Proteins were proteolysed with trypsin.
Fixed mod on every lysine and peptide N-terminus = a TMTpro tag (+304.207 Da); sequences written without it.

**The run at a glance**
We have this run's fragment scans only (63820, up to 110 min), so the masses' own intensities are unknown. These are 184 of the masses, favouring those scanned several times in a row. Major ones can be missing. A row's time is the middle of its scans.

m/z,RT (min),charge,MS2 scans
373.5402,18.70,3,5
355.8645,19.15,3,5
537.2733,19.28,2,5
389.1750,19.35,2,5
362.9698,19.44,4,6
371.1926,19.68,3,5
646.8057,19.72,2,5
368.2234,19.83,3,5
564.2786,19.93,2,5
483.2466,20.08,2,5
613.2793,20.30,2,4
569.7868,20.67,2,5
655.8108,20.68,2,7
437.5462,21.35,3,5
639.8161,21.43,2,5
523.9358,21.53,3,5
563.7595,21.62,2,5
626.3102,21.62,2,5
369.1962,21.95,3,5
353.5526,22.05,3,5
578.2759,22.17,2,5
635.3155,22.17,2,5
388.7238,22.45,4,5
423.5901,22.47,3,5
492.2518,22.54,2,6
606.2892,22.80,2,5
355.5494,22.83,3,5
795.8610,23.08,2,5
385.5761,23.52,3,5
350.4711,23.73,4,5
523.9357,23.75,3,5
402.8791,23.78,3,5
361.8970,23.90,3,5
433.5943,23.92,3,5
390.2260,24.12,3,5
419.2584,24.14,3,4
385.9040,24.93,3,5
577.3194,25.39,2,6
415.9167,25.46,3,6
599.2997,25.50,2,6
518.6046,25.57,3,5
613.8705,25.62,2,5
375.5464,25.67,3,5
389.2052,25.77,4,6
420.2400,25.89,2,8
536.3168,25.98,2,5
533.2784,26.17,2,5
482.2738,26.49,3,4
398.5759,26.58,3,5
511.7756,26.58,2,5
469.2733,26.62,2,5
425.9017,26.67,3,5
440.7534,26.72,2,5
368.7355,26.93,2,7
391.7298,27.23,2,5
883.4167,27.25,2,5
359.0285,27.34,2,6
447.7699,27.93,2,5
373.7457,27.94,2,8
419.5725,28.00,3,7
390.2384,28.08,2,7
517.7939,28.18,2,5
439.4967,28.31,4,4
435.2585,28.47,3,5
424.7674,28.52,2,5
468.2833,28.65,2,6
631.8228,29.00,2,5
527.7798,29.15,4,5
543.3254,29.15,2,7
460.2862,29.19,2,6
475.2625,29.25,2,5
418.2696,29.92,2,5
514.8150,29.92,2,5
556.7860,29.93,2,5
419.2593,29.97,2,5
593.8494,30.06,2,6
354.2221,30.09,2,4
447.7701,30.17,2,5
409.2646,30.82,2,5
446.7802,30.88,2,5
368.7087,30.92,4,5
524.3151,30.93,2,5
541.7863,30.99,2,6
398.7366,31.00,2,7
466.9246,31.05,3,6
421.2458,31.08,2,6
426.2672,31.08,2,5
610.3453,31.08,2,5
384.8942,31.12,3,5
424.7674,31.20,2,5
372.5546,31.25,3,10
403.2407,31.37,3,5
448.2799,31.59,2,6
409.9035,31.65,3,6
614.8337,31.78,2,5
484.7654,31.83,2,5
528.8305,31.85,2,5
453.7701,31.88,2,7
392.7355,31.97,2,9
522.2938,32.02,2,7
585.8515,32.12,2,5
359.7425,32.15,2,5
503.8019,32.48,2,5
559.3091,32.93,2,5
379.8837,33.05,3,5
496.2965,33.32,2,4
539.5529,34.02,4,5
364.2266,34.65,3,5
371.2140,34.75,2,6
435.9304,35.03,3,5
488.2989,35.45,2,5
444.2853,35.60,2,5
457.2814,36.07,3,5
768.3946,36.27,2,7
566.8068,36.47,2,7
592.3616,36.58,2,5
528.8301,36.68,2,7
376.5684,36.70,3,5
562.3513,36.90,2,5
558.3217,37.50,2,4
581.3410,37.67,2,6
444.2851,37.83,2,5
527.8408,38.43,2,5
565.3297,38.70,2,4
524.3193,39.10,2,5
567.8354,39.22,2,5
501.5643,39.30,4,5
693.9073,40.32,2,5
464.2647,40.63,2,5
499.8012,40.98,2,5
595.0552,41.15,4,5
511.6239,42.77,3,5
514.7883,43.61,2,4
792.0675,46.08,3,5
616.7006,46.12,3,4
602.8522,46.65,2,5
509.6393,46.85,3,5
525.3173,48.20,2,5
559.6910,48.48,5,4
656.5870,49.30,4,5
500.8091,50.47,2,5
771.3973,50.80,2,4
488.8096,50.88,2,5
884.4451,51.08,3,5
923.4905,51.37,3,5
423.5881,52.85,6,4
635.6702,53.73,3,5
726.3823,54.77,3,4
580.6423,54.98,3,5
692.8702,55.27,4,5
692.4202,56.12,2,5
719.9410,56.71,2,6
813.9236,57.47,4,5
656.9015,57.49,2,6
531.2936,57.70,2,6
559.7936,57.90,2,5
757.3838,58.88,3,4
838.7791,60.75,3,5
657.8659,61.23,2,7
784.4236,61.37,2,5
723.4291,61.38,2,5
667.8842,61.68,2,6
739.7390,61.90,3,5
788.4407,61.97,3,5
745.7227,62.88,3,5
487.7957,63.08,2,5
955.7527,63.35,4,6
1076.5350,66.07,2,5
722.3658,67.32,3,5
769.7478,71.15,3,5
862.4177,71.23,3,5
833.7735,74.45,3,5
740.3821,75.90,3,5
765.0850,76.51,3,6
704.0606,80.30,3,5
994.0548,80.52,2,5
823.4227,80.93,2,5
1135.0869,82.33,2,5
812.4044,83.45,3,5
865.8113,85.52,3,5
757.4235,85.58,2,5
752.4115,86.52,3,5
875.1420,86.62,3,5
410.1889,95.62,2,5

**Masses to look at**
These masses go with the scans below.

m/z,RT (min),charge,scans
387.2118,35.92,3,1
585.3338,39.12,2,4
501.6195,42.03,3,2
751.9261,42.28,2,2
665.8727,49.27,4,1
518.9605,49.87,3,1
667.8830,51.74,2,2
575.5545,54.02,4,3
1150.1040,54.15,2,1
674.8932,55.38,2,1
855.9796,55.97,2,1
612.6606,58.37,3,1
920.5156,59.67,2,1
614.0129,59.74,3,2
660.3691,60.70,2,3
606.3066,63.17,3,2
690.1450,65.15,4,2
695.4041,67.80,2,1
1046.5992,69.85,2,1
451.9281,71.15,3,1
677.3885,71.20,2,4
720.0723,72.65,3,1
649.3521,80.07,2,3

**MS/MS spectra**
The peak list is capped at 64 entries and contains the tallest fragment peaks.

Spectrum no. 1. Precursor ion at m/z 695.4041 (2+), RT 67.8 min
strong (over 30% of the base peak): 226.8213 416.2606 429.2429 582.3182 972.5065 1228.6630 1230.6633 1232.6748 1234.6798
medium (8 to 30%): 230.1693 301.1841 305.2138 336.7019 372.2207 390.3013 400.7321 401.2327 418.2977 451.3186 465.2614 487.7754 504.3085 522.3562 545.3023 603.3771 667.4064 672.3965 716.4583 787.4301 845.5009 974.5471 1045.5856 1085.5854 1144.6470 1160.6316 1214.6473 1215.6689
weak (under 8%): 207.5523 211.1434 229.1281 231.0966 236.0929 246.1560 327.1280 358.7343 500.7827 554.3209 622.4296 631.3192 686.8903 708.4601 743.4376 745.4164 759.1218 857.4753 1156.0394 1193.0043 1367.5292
Putative peptide: LGQIEEAVAR - high, 99%
Matched peaks: 229.1281 [y2-NH3], 246.1560 [y2], 305.2138 [whole tag], 390.3013 [a1], 416.2606 [y4], 418.2977 [b1], 545.3023 [y5], 603.3771 [b3], 686.8903 [precursor-NH3++], 716.4583 [b4], 787.4301 [y7], 845.5009 [b5], 972.5065 [y9], 974.5471 [b6], 1045.5856 [b7], 1144.6470 [b8]
Further peaks fit a co-eluting peptide: GAAPAAGGAAAGGMPLVDPNDSVAK [z=4] - 451.3186 [y1], 504.3085 [b3], 522.3562 [y2], 672.3965 [b5], 708.4601 [y4], 743.4376 [b6], 857.4753 [b8]

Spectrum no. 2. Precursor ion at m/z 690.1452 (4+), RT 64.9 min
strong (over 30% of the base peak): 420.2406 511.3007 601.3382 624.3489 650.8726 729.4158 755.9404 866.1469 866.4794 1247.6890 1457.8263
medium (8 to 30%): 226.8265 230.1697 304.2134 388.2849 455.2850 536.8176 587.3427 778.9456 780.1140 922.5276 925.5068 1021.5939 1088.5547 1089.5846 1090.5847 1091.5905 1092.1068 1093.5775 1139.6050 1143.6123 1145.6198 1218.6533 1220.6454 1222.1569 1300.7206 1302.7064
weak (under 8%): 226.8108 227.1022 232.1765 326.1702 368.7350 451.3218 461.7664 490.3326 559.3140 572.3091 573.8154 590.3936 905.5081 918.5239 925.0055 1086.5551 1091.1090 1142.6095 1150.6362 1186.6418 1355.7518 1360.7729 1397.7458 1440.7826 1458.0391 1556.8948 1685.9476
Putative peptide: DGKYEVPLPEVGEEKR - high, 99%
Matched peaks: 227.1022 [internal-PE], 304.2134 [y2++], 326.1702 [internal-EVP], 368.7350 [y3++], 420.2406 [b1], 455.2850 [b3++], 461.7664 [y5++], 490.3326 [internal-GK], 511.3007 [y6++], 536.8176 [b4++], 590.3936 [y2-NH3], 601.3382 [b5++], 624.3489 [y8++], 650.8726 [b6++], 729.4158 [y10++], 755.9404 [b8++], 778.9456 [y11++], 780.1140 [y15+++], 905.5081 [y5-NH3], 918.5239 [b11++], 922.5276 [y5], 925.0055 [y13++], 925.5068 [y13++ isotope], 1021.5939 [y6], 1150.6362 [y7], 1247.6890 [y8], 1360.7729 [y9], 1457.8263 [y10], 1556.8948 [y11], 1685.9476 [y12]

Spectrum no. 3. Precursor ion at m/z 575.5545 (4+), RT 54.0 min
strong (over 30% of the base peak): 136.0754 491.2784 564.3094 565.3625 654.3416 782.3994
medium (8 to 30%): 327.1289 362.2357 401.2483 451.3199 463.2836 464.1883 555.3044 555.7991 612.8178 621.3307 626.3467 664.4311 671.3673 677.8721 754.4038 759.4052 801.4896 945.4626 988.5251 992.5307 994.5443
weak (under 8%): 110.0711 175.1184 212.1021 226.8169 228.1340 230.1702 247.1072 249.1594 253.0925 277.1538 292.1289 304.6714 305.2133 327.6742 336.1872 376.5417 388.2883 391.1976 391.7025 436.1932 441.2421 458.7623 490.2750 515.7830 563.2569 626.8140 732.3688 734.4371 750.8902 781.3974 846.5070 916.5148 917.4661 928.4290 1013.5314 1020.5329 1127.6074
Putative peptide: GEYQYLNPNDHVNK - high, 99%
Matched peaks: 110.0711 [Imm-H], 136.0754 [Imm-Y], 212.1021 [internal-NP], 228.1340 [internal-LN], 249.1594 [internal-YL-CO], 253.0925 [internal-DH], 277.1538 [internal-YL], 292.1289 [internal-YQ], 305.2133 [whole tag], 327.1289 [internal-PND], 362.2357 [b1], 376.5417 [y7+++], 391.1976 [internal-YLN], 401.2483 [y4++], 451.3199 [y1], 458.7623 [y5++], 463.2836 [a2], 464.1883 [internal-PNDH], 491.2784 [b2], 515.7830 [y6++], 555.3044 [y7-H2O++], 555.7991 [y7-NH3++], 563.2569 [internal-PNDHV], 564.3094 [y7++], 565.3625 [y2], 612.8178 [y8-NH3++], 621.3307 [y8++], 626.3467 [a3], 654.3416 [b3], 664.4311 [y3], 677.8721 [y9++], 750.8902 [y10-NH3++], 754.4038 [a4], 759.4052 [y10++], 782.3994 [b4], 801.4896 [y4], 916.5148 [y5], 917.4661 [a5], 928.4290 [b5-NH3], 945.4626 [b5], 1013.5314 [y6-NH3], 1127.6074 [y7]

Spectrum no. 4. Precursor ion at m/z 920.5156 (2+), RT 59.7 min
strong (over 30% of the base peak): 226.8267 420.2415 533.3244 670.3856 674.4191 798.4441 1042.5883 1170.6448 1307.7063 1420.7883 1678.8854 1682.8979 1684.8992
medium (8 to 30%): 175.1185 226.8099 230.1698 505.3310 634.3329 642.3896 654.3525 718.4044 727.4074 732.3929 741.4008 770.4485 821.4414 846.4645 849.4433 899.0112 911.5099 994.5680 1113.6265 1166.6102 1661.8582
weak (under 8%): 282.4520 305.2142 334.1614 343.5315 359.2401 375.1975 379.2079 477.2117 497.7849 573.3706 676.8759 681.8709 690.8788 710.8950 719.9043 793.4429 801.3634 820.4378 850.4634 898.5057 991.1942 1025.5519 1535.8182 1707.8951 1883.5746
Putative peptide: DIHGAPVGDTLTLAR - high, 99%
Matched peaks: 175.1185 [y1], 305.2142 [whole tag], 359.2401 [y3], 379.2079 [internal-IHGA], 420.2415 [b1], 497.7849 [b7++], 505.3310 [a2], 533.3244 [b2], 573.3706 [y5], 634.3329 [b10++], 642.3896 [a3], 654.3525 [y13++], 670.3856 [b3], 674.4191 [y6], 681.8709 [b11-H2O++], 690.8788 [b11++], 710.8950 [y14++], 727.4074 [b4], 732.3929 [b12-H2O++], 741.4008 [b12++], 770.4485 [a5], 798.4441 [b5], 846.4645 [y8], 911.5099 [precursor-H2O++], 994.5680 [b7], 1025.5519 [y10-NH3], 1042.5883 [y10], 1113.6265 [y11], 1166.6102 [b9], 1170.6448 [y12], 1307.7063 [y13], 1420.7883 [y14]

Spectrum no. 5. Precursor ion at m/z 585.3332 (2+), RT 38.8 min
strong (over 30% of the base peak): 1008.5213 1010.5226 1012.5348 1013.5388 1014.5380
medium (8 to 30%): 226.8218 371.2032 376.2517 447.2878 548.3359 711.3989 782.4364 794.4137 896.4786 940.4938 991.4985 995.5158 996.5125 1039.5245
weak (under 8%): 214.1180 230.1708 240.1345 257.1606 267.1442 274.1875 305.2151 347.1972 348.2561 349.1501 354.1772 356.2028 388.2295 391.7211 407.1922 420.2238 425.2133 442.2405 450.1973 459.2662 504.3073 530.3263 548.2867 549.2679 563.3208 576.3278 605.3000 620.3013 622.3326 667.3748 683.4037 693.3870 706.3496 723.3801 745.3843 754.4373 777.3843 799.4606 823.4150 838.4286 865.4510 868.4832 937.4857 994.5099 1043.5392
Putative peptide: AATYANVR - high, 99%
Matched peaks: 257.1606 [y2-NH3], 274.1875 [y2], 305.2151 [whole tag], 348.2561 [a1], 349.1501 [internal-YAN], 371.2032 [y3-NH3], 376.2517 [b1], 388.2295 [y3], 407.1922 [internal-ATYA], 442.2405 [y4-NH3], 447.2878 [b2], 450.1973 [internal-TYAN], 459.2662 [y4], 530.3263 [b3-H2O], 548.3359 [b3], 576.3278 [precursor-H2O++], 605.3000 [y5-NH3], 622.3326 [y5], 683.4037 [a4], 693.3870 [b4-H2O], 706.3496 [y6-NH3], 711.3989 [b4], 723.3801 [y6], 754.4373 [a5], 777.3843 [y7-NH3], 782.4364 [b5], 794.4137 [y7], 868.4832 [a6], 896.4786 [b6]

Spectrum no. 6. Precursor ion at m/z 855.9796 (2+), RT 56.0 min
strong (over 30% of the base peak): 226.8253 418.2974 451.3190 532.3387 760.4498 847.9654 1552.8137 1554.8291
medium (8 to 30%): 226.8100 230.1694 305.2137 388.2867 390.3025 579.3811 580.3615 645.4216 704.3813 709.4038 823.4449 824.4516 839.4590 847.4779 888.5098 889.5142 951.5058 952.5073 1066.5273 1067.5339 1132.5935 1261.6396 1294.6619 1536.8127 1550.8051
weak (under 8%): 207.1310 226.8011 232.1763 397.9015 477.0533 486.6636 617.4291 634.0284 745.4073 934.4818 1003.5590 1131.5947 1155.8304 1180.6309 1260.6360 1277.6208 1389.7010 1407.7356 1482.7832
Putative peptide: LNLDQNEEK - high, 99%
Matched peaks: 305.2137 [whole tag], 390.3025 [a1], 418.2974 [b1], 451.3190 [y1], 532.3387 [b2], 580.3615 [y2], 617.4291 [a3], 645.4216 [b3], 709.4038 [y3], 760.4498 [b4], 823.4449 [y4], 888.5098 [b5], 934.4818 [y5-NH3], 951.5058 [y5], 952.5073 [y5 isotope], 1066.5273 [y6], 1131.5947 [b7], 1260.6360 [b8]

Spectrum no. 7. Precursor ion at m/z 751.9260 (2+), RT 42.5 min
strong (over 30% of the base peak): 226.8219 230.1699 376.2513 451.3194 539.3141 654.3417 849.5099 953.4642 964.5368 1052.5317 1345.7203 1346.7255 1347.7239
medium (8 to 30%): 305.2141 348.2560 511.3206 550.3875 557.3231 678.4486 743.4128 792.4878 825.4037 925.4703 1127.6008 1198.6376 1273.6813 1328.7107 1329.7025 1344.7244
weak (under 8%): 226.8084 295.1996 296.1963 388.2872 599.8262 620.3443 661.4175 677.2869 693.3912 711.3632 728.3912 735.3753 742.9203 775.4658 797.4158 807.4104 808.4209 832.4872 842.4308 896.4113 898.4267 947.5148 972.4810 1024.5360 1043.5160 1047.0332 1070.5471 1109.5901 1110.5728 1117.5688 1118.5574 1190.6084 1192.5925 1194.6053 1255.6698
Putative peptide: AYN[Deamidated]GNQVK - high, 99%
Matched peaks: 305.2141 [whole tag], 348.2560 [a1], 376.2513 [b1], 451.3194 [y1], 511.3206 [a2], 539.3141 [b2], 550.3875 [y2], 654.3417 [b3], 661.4175 [y3-NH3], 678.4486 [y3], 711.3632 [b4], 742.9203 [precursor-H2O++], 743.4128 [precursor-NH3++], 775.4658 [y4-NH3], 792.4878 [y4], 797.4158 [a5], 825.4037 [b5], 832.4872 [y5-NH3], 849.5099 [y5], 925.4703 [a6], 947.5148 [y6-NH3], 953.4642 [b6], 964.5368 [y6], 1024.5360 [a7], 1052.5317 [b7], 1110.5728 [y7-NH3], 1127.6008 [y7]

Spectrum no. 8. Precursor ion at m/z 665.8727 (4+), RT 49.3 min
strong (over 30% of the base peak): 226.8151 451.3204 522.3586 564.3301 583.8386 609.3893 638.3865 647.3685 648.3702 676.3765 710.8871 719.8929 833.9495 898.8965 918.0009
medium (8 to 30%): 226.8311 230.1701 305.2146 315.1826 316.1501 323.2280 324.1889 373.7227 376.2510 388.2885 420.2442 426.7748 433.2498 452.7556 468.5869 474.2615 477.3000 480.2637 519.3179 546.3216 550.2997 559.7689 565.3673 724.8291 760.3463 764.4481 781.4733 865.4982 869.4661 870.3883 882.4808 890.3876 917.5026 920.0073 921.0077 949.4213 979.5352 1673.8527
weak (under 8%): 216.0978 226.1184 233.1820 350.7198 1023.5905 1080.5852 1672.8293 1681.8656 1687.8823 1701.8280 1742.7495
Putative peptide: KDANEGQSIDAAATASAK - high, 98%
Matched peaks: 305.2146 [whole tag], 316.1501 [internal-SID], 426.7748 [b2++], 451.3204 [y1], 519.3179 [b4++], 522.3586 [y2], 583.8386 [b5++], 609.3893 [y3], 676.3765 [b7++], 710.8871 [b8-H2O++], 719.8929 [b8++], 764.4481 [y5-NH3], 781.4733 [y5], 833.9495 [b10++], 869.4661 [b11++]

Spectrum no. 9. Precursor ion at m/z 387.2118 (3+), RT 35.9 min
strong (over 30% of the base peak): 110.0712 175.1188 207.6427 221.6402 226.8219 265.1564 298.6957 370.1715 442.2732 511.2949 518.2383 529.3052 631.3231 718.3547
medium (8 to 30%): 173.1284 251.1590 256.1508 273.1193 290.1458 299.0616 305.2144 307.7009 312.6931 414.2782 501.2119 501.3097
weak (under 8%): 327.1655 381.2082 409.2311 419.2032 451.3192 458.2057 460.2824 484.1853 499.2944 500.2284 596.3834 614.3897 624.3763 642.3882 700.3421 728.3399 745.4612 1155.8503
Putative peptide: HSIMPDR - high, 98%
Matched peaks: 110.0712 [Imm-H], 175.1188 [y1], 221.6402 [b1++], 256.1508 [b2-H2O++], 265.1564 [b2++], 273.1193 [y2-NH3], 290.1458 [y2], 305.2144 [whole tag], 312.6931 [b3-H2O++], 370.1715 [y3-NH3], 381.2082 [precursor-H2O+++], 414.2782 [a1], 442.2732 [b1], 500.2284 [y4-H2O], 501.2119 [y4-NH3], 501.3097 [a2], 511.2949 [b2-H2O], 518.2383 [y4], 529.3052 [b2], 614.3897 [a3], 624.3763 [b3-H2O], 631.3231 [y5], 642.3882 [b3], 700.3421 [y6-H2O], 718.3547 [y6]

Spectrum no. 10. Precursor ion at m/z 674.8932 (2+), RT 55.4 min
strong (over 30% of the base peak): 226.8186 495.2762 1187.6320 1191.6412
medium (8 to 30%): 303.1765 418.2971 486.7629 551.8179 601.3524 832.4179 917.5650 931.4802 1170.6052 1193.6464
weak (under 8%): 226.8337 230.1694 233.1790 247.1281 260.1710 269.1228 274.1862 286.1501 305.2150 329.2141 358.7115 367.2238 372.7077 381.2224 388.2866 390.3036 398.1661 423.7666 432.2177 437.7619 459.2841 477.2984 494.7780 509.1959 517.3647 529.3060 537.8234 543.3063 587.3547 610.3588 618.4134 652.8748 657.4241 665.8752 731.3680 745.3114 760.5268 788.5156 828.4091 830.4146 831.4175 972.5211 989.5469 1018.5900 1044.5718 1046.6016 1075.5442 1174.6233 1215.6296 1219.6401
Putative peptide: IVTGIEEQR - high, 99%
Matched peaks: 286.1501 [y2-NH3], 303.1765 [y2], 305.2150 [whole tag], 390.3036 [a1], 418.2971 [b1], 432.2177 [y3], 517.3647 [b2], 618.4134 [b3], 657.4241 [b4-H2O], 731.3680 [y6], 760.5268 [a5], 788.5156 [b5], 832.4179 [y7], 917.5650 [b6], 931.4802 [y8], 1046.6016 [b7]

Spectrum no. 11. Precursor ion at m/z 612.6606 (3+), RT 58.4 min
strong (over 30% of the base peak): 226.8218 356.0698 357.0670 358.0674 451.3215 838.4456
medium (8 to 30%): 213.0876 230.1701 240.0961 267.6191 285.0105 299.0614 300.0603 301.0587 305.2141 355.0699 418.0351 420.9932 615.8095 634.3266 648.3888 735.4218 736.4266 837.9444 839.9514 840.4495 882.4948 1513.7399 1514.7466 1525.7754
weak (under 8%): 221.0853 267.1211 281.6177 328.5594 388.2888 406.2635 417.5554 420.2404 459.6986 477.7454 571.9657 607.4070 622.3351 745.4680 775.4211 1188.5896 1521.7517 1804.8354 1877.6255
Putative peptide: TIESFPDGSM[Oxidation]K - fairly high, 90%
Matched peaks: 305.2141 [whole tag], 406.2635 [b1], 451.3215 [y1], 477.7454 [y6++], 648.3888 [b3], 735.4218 [b4], 882.4948 [b5], 1188.5896 [y8]

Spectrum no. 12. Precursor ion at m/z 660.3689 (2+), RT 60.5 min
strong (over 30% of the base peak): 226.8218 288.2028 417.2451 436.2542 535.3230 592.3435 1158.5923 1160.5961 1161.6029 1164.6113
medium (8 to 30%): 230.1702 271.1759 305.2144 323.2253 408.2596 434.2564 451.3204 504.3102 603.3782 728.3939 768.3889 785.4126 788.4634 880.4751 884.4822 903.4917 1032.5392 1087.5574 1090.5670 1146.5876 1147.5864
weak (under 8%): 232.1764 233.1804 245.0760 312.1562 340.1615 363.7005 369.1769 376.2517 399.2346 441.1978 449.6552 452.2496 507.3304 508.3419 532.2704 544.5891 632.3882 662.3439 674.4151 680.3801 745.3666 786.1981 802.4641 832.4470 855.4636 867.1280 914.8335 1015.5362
Putative peptide: MVGPVDEIR - high, 99%
Matched peaks: 271.1759 [y2-NH3], 288.2028 [y2], 305.2144 [whole tag], 312.1562 [internal-PVD], 369.1769 [internal-GPVD], 399.2346 [y3-H2O], 408.2596 [a1], 417.2451 [y3], 436.2542 [b1], 441.1978 [internal-PVDE], 507.3304 [a2], 532.2704 [y4], 535.3230 [b2], 592.3435 [b3], 728.3939 [y6], 768.3889 [y7-NH3], 785.4126 [y7], 788.4634 [b5], 884.4822 [y8], 903.4917 [b6], 1032.5392 [b7]

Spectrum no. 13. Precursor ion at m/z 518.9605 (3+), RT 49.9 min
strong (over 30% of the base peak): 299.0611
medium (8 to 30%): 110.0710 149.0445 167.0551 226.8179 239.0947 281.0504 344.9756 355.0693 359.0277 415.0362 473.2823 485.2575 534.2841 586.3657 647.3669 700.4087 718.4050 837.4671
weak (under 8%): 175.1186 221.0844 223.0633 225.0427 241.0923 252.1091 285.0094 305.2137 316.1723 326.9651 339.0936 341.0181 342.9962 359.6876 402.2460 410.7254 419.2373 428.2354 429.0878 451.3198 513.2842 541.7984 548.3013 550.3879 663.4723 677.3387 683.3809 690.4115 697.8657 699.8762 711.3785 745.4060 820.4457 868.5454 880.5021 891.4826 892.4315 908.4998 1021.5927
Putative peptide: NDIAHNLAQVR - high, 99%
Matched peaks: 110.0710 [Imm-H], 175.1186 [y1], 305.2137 [whole tag], 402.2460 [y3], 410.7254 [y7-NH3++], 419.2373 [y7++], 428.2354 [b5++], 473.2823 [y4], 485.2575 [b6++], 513.2842 [precursor-NH3+++], 534.2841 [b2], 541.7984 [b7++], 586.3657 [y5], 647.3669 [b3], 683.3809 [y6-NH3], 690.4115 [a4], 700.4087 [y6], 718.4050 [b4], 820.4457 [y7-NH3], 837.4671 [y7], 891.4826 [y8-NH3], 908.4998 [y8], 1021.5927 [y9]

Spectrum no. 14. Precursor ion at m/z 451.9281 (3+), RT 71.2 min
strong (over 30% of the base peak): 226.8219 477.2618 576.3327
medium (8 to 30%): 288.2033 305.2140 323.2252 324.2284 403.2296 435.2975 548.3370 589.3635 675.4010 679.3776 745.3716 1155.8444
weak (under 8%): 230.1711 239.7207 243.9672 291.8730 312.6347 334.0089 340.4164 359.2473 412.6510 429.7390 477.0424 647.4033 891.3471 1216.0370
Putative peptide: GDVVYLDLR - high, 99%
Matched peaks: 288.2033 [y2], 305.2140 [whole tag], 403.2296 [y3], 477.2618 [b2], 548.3370 [a3], 576.3327 [b3], 647.4033 [a4], 675.4010 [b4], 679.3776 [y5]

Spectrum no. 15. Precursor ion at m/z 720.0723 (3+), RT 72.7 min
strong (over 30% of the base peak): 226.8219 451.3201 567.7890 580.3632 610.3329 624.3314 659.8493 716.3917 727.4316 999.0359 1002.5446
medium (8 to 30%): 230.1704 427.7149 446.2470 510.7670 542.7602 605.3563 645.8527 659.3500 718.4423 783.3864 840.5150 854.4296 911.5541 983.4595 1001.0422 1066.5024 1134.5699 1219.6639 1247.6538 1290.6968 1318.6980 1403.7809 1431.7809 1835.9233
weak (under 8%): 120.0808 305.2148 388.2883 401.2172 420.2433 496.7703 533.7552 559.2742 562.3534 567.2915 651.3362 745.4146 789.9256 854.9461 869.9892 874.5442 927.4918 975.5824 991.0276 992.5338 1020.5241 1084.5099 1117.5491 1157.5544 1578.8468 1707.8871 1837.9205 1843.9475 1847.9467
Putative peptide: DRSVEENLALFEK - high, 99%
Matched peaks: 120.0808 [Imm-F], 305.2148 [whole tag], 420.2433 [b1], 446.2470 [b5++], 451.3201 [y1], 510.7670 [b6++], 559.2742 [b7-NH3++], 562.3534 [y2-H2O], 567.7890 [b7++], 580.3632 [y2], 624.3314 [b8++], 651.3362 [b9-NH3++], 659.8493 [b9++], 716.3917 [b10++], 727.4316 [y3], 745.4146 [b4-NH3], 789.9256 [b11++], 840.5150 [y4], 869.9892 [y12++], 911.5541 [y5], 992.5338 [a6], 1020.5241 [b6], 1117.5491 [b7-NH3], 1134.5699 [b7], 1219.6639 [a8], 1247.6538 [b8], 1290.6968 [a9], 1318.6980 [b9], 1403.7809 [a10], 1431.7809 [b10], 1578.8468 [b11], 1707.8871 [b12]

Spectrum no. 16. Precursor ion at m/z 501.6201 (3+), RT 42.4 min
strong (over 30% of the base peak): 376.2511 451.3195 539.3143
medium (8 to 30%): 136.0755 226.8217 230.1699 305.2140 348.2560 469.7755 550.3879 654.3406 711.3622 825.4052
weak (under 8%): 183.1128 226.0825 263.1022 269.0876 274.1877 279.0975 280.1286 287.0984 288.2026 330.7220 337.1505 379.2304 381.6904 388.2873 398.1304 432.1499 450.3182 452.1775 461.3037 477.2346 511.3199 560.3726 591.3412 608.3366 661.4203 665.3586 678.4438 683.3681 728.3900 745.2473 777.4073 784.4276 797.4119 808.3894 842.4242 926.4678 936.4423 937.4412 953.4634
The same neutral mass as scan 7, at another charge and at about the same time. Recurring here: scan 7's b2, b3, b4, b5, b6, y1, y2 and y3.
Putative peptide: AYN[Deamidated]GNQVK - high, 99%
Matched peaks: 136.0755 [Imm-Y], 279.0975 [internal-YN[Deamidated]], 287.0984 [internal-N[Deamidated]GN], 305.2140 [whole tag], 348.2560 [a1], 376.2511 [b1], 451.3195 [y1], 511.3199 [a2], 539.3143 [b2], 550.3879 [y2], 654.3406 [b3], 661.4203 [y3-NH3], 678.4438 [y3], 683.3681 [a4], 711.3622 [b4], 797.4119 [a5], 825.4052 [b5], 936.4423 [b6-NH3], 937.4412 [b6-NH3 isotope], 953.4634 [b6]

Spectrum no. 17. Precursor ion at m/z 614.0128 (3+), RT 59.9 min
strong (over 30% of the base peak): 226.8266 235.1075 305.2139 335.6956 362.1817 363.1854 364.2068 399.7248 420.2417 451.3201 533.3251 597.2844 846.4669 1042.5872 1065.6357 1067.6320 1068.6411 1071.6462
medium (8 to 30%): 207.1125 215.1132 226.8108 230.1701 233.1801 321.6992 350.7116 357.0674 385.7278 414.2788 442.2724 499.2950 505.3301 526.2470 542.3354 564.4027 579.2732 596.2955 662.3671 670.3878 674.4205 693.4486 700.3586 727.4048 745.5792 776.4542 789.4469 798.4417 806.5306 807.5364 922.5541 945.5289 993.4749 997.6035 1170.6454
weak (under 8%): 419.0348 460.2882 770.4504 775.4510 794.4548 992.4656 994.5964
The same neutral mass as scan 4, in a different charge state and at about the same time. Shared peaks include that scan's b2, b3, b4, b5, y6, y8, y10 and y12.
Putative peptide: DIHGAPVGDTLTLAR - high, 99%
Matched peaks: 305.2139 [whole tag], 335.6956 [b3++], 364.2068 [b4++], 399.7248 [b5++], 420.2417 [b1], 442.2724 [y4-H2O], 460.2882 [y4], 505.3301 [a2], 533.3251 [b2], 670.3878 [b3], 674.4205 [y6], 727.4048 [b4], 770.4504 [a5], 789.4469 [y7], 798.4417 [b5], 846.4669 [y8], 945.5289 [y9], 1042.5872 [y10], 1170.6454 [y12]

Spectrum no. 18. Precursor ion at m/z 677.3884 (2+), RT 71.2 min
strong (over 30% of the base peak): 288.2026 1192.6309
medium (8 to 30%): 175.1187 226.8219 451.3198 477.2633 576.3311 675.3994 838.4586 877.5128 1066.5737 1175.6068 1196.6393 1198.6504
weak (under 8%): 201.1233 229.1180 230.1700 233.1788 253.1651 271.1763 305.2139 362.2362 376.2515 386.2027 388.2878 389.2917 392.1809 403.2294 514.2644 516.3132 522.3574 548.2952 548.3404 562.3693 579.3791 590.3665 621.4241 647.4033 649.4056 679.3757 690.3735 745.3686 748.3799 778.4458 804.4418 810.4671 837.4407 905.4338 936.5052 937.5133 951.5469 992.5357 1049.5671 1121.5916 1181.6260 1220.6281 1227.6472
The same neutral mass as scan 14, in a different charge state and at about the same time. The peaks in common include that scan's b2, b3, b4, y2, y3 and y5.
Putative peptide: GDVVYLDLR - high, 99%
Matched peaks: 175.1187 [y1], 201.1233 [internal-LD-CO], 229.1180 [internal-LD], 271.1763 [y2-NH3], 288.2026 [y2], 305.2139 [whole tag], 362.2362 [b1], 386.2027 [y3-NH3], 392.1809 [internal-YLD], 403.2294 [y3], 477.2633 [b2], 516.3132 [y4], 548.3404 [a3], 576.3311 [b3], 647.4033 [a4], 675.3994 [b4], 679.3757 [y5], 778.4458 [y6], 810.4671 [a5], 838.4586 [b5], 877.5128 [y7], 951.5469 [b6], 992.5357 [y8], 1066.5737 [b7]

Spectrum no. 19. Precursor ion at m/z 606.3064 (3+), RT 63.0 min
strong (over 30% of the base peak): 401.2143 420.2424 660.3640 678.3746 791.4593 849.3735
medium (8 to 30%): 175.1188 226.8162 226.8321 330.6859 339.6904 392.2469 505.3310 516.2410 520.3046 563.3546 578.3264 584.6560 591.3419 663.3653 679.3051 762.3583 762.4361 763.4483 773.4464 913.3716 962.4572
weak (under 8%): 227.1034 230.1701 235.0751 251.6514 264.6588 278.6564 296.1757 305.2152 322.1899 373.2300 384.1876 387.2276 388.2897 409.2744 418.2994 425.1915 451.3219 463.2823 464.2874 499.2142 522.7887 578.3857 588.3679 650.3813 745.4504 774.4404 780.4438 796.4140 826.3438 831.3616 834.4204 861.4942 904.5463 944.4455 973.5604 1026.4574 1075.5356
Putative peptide: SQASLLSM[Oxidation]YDPER - high, 99%
Matched peaks: 175.1188 [y1], 227.1034 [internal-PE], 235.0751 [internal-SM[Oxidation]], 305.2152 [whole tag], 384.1876 [y3-NH3], 392.2469 [b1], 401.2143 [y3], 499.2142 [y4-NH3], 516.2410 [y4], 520.3046 [b2], 591.3419 [b3], 650.3813 [a4], 660.3640 [b4-H2O], 678.3746 [b4], 679.3051 [y5], 773.4464 [b5-H2O], 791.4593 [b5], 826.3438 [y6], 849.3735 [y7-CH4SO], 904.5463 [b6], 913.3716 [y7], 962.4572 [y8-CH4SO], 973.5604 [b7-H2O], 1026.4574 [y8], 1075.5356 [y9-CH4SO]

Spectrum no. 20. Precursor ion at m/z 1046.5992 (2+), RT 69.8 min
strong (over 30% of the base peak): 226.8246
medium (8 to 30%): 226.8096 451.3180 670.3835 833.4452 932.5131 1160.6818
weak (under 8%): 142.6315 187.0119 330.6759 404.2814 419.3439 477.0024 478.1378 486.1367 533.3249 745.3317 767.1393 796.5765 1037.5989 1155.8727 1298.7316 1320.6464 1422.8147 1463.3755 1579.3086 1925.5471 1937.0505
Putative peptide: VEHYVPAVEEAIK - high, 99%
Matched peaks: 404.2814 [b1], 451.3180 [y1], 533.3249 [b2], 670.3835 [b3], 833.4452 [b4], 932.5131 [b5], 1037.5989 [precursor-H2O++], 1160.6818 [y8], 1422.8147 [y10]

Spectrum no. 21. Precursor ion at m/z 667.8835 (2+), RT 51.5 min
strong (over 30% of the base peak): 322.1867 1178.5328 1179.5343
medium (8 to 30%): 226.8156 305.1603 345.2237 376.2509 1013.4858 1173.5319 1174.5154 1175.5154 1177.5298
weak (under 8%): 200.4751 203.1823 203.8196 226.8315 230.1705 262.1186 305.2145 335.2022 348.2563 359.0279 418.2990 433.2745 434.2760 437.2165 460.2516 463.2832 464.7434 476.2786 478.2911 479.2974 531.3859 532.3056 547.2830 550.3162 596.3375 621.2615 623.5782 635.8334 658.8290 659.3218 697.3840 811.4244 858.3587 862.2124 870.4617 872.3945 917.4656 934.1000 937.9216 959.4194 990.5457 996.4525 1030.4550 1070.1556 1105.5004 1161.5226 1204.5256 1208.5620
Putative peptide: LIQESDAVR - fairly high, 90%
Matched peaks: 305.2145 [whole tag], 345.2237 [y3], 418.2990 [b1], 460.2516 [y4], 531.3859 [b2], 547.2830 [y5], 917.4656 [y8], 990.5457 [b6]
Further peaks fit a co-eluting peptide: ASSFNSDFR [z=2] - 322.1867 [y2], 437.2165 [y3], 463.2832 [b2], 550.3162 [b3], 697.3840 [b4], 811.4244 [b5], 872.3945 [y7], 959.4194 [y8], 1013.4858 [b7]

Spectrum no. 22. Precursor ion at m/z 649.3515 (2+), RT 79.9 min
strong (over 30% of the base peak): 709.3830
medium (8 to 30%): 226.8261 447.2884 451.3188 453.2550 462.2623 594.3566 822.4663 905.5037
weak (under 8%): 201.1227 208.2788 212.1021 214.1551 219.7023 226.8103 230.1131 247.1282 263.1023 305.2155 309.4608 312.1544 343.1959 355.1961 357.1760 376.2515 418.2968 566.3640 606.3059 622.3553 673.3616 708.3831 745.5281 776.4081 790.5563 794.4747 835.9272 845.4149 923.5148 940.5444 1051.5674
Putative peptide: AAFDITQLD - high, 99%
Matched peaks: 212.1021 [internal-TQ-H2O], 230.1131 [internal-TQ], 247.1282 [y2], 263.1023 [internal-FD], 305.2155 [whole tag], 343.1959 [internal-ITQ], 357.1760 [y3-H2O], 376.2515 [b1], 447.2884 [b2], 566.3640 [a3], 594.3566 [b3], 709.3830 [b4], 794.4747 [a5], 822.4663 [b5], 905.5037 [b6-H2O], 923.5148 [b6], 1051.5674 [b7]

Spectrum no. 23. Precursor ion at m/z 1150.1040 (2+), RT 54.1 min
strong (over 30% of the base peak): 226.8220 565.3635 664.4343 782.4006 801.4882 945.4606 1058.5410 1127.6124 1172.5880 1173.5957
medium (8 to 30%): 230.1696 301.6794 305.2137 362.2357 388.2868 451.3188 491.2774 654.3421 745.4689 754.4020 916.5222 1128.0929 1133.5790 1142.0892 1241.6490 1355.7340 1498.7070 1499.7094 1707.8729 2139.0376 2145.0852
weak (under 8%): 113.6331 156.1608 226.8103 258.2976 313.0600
Same neutral mass as scan 3, at another charge and at about the same time. Shared peaks include scan 3's b4, b5, y1, y2, y3, y4, y5 and y7.
Putative peptide: GEYQYLNPNDHVNK - high, 99%
Matched peaks: 305.2137 [whole tag], 362.2357 [b1], 451.3188 [y1], 491.2774 [b2], 565.3635 [y2], 654.3421 [b3], 664.4343 [y3], 754.4020 [a4], 782.4006 [b4], 801.4882 [y4], 916.5222 [y5], 945.4606 [b5], 1058.5410 [b6], 1127.6124 [y7], 1172.5880 [b7], 1173.5957 [b7 isotope], 1241.6490 [y8], 1498.7070 [b10], 1499.7094 [b10 isotope]

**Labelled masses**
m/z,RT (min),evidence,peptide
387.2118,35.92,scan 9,HSIMPDR
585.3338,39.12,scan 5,AATYANVR
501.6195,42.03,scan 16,AYN[Deamidated]GNQVK
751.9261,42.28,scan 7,AYN[Deamidated]GNQVK
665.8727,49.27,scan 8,KDANEGQSIDAAATASAK
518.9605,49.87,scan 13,NDIAHNLAQVR
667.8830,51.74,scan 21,LIQESDAVR
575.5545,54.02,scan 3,GEYQYLNPNDHVNK
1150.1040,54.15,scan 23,GEYQYLNPNDHVNK
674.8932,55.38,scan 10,IVTGIEEQR
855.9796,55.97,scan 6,LNLDQNEEK
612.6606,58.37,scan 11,TIESFPDGSM[Oxidation]K
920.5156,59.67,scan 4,DIHGAPVGDTLTLAR
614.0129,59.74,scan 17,DIHGAPVGDTLTLAR
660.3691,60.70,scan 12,MVGPVDEIR
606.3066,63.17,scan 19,SQASLLSM[Oxidation]YDPER
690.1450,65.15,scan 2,DGKYEVPLPEVGEEKR
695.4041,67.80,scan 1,LGQIEEAVAR
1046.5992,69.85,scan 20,VEHYVPAVEEAIK
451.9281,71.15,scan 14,GDVVYLDLR
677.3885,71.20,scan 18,GDVVYLDLR
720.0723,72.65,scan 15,DRSVEENLALFEK
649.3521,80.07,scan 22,AAFDITQLD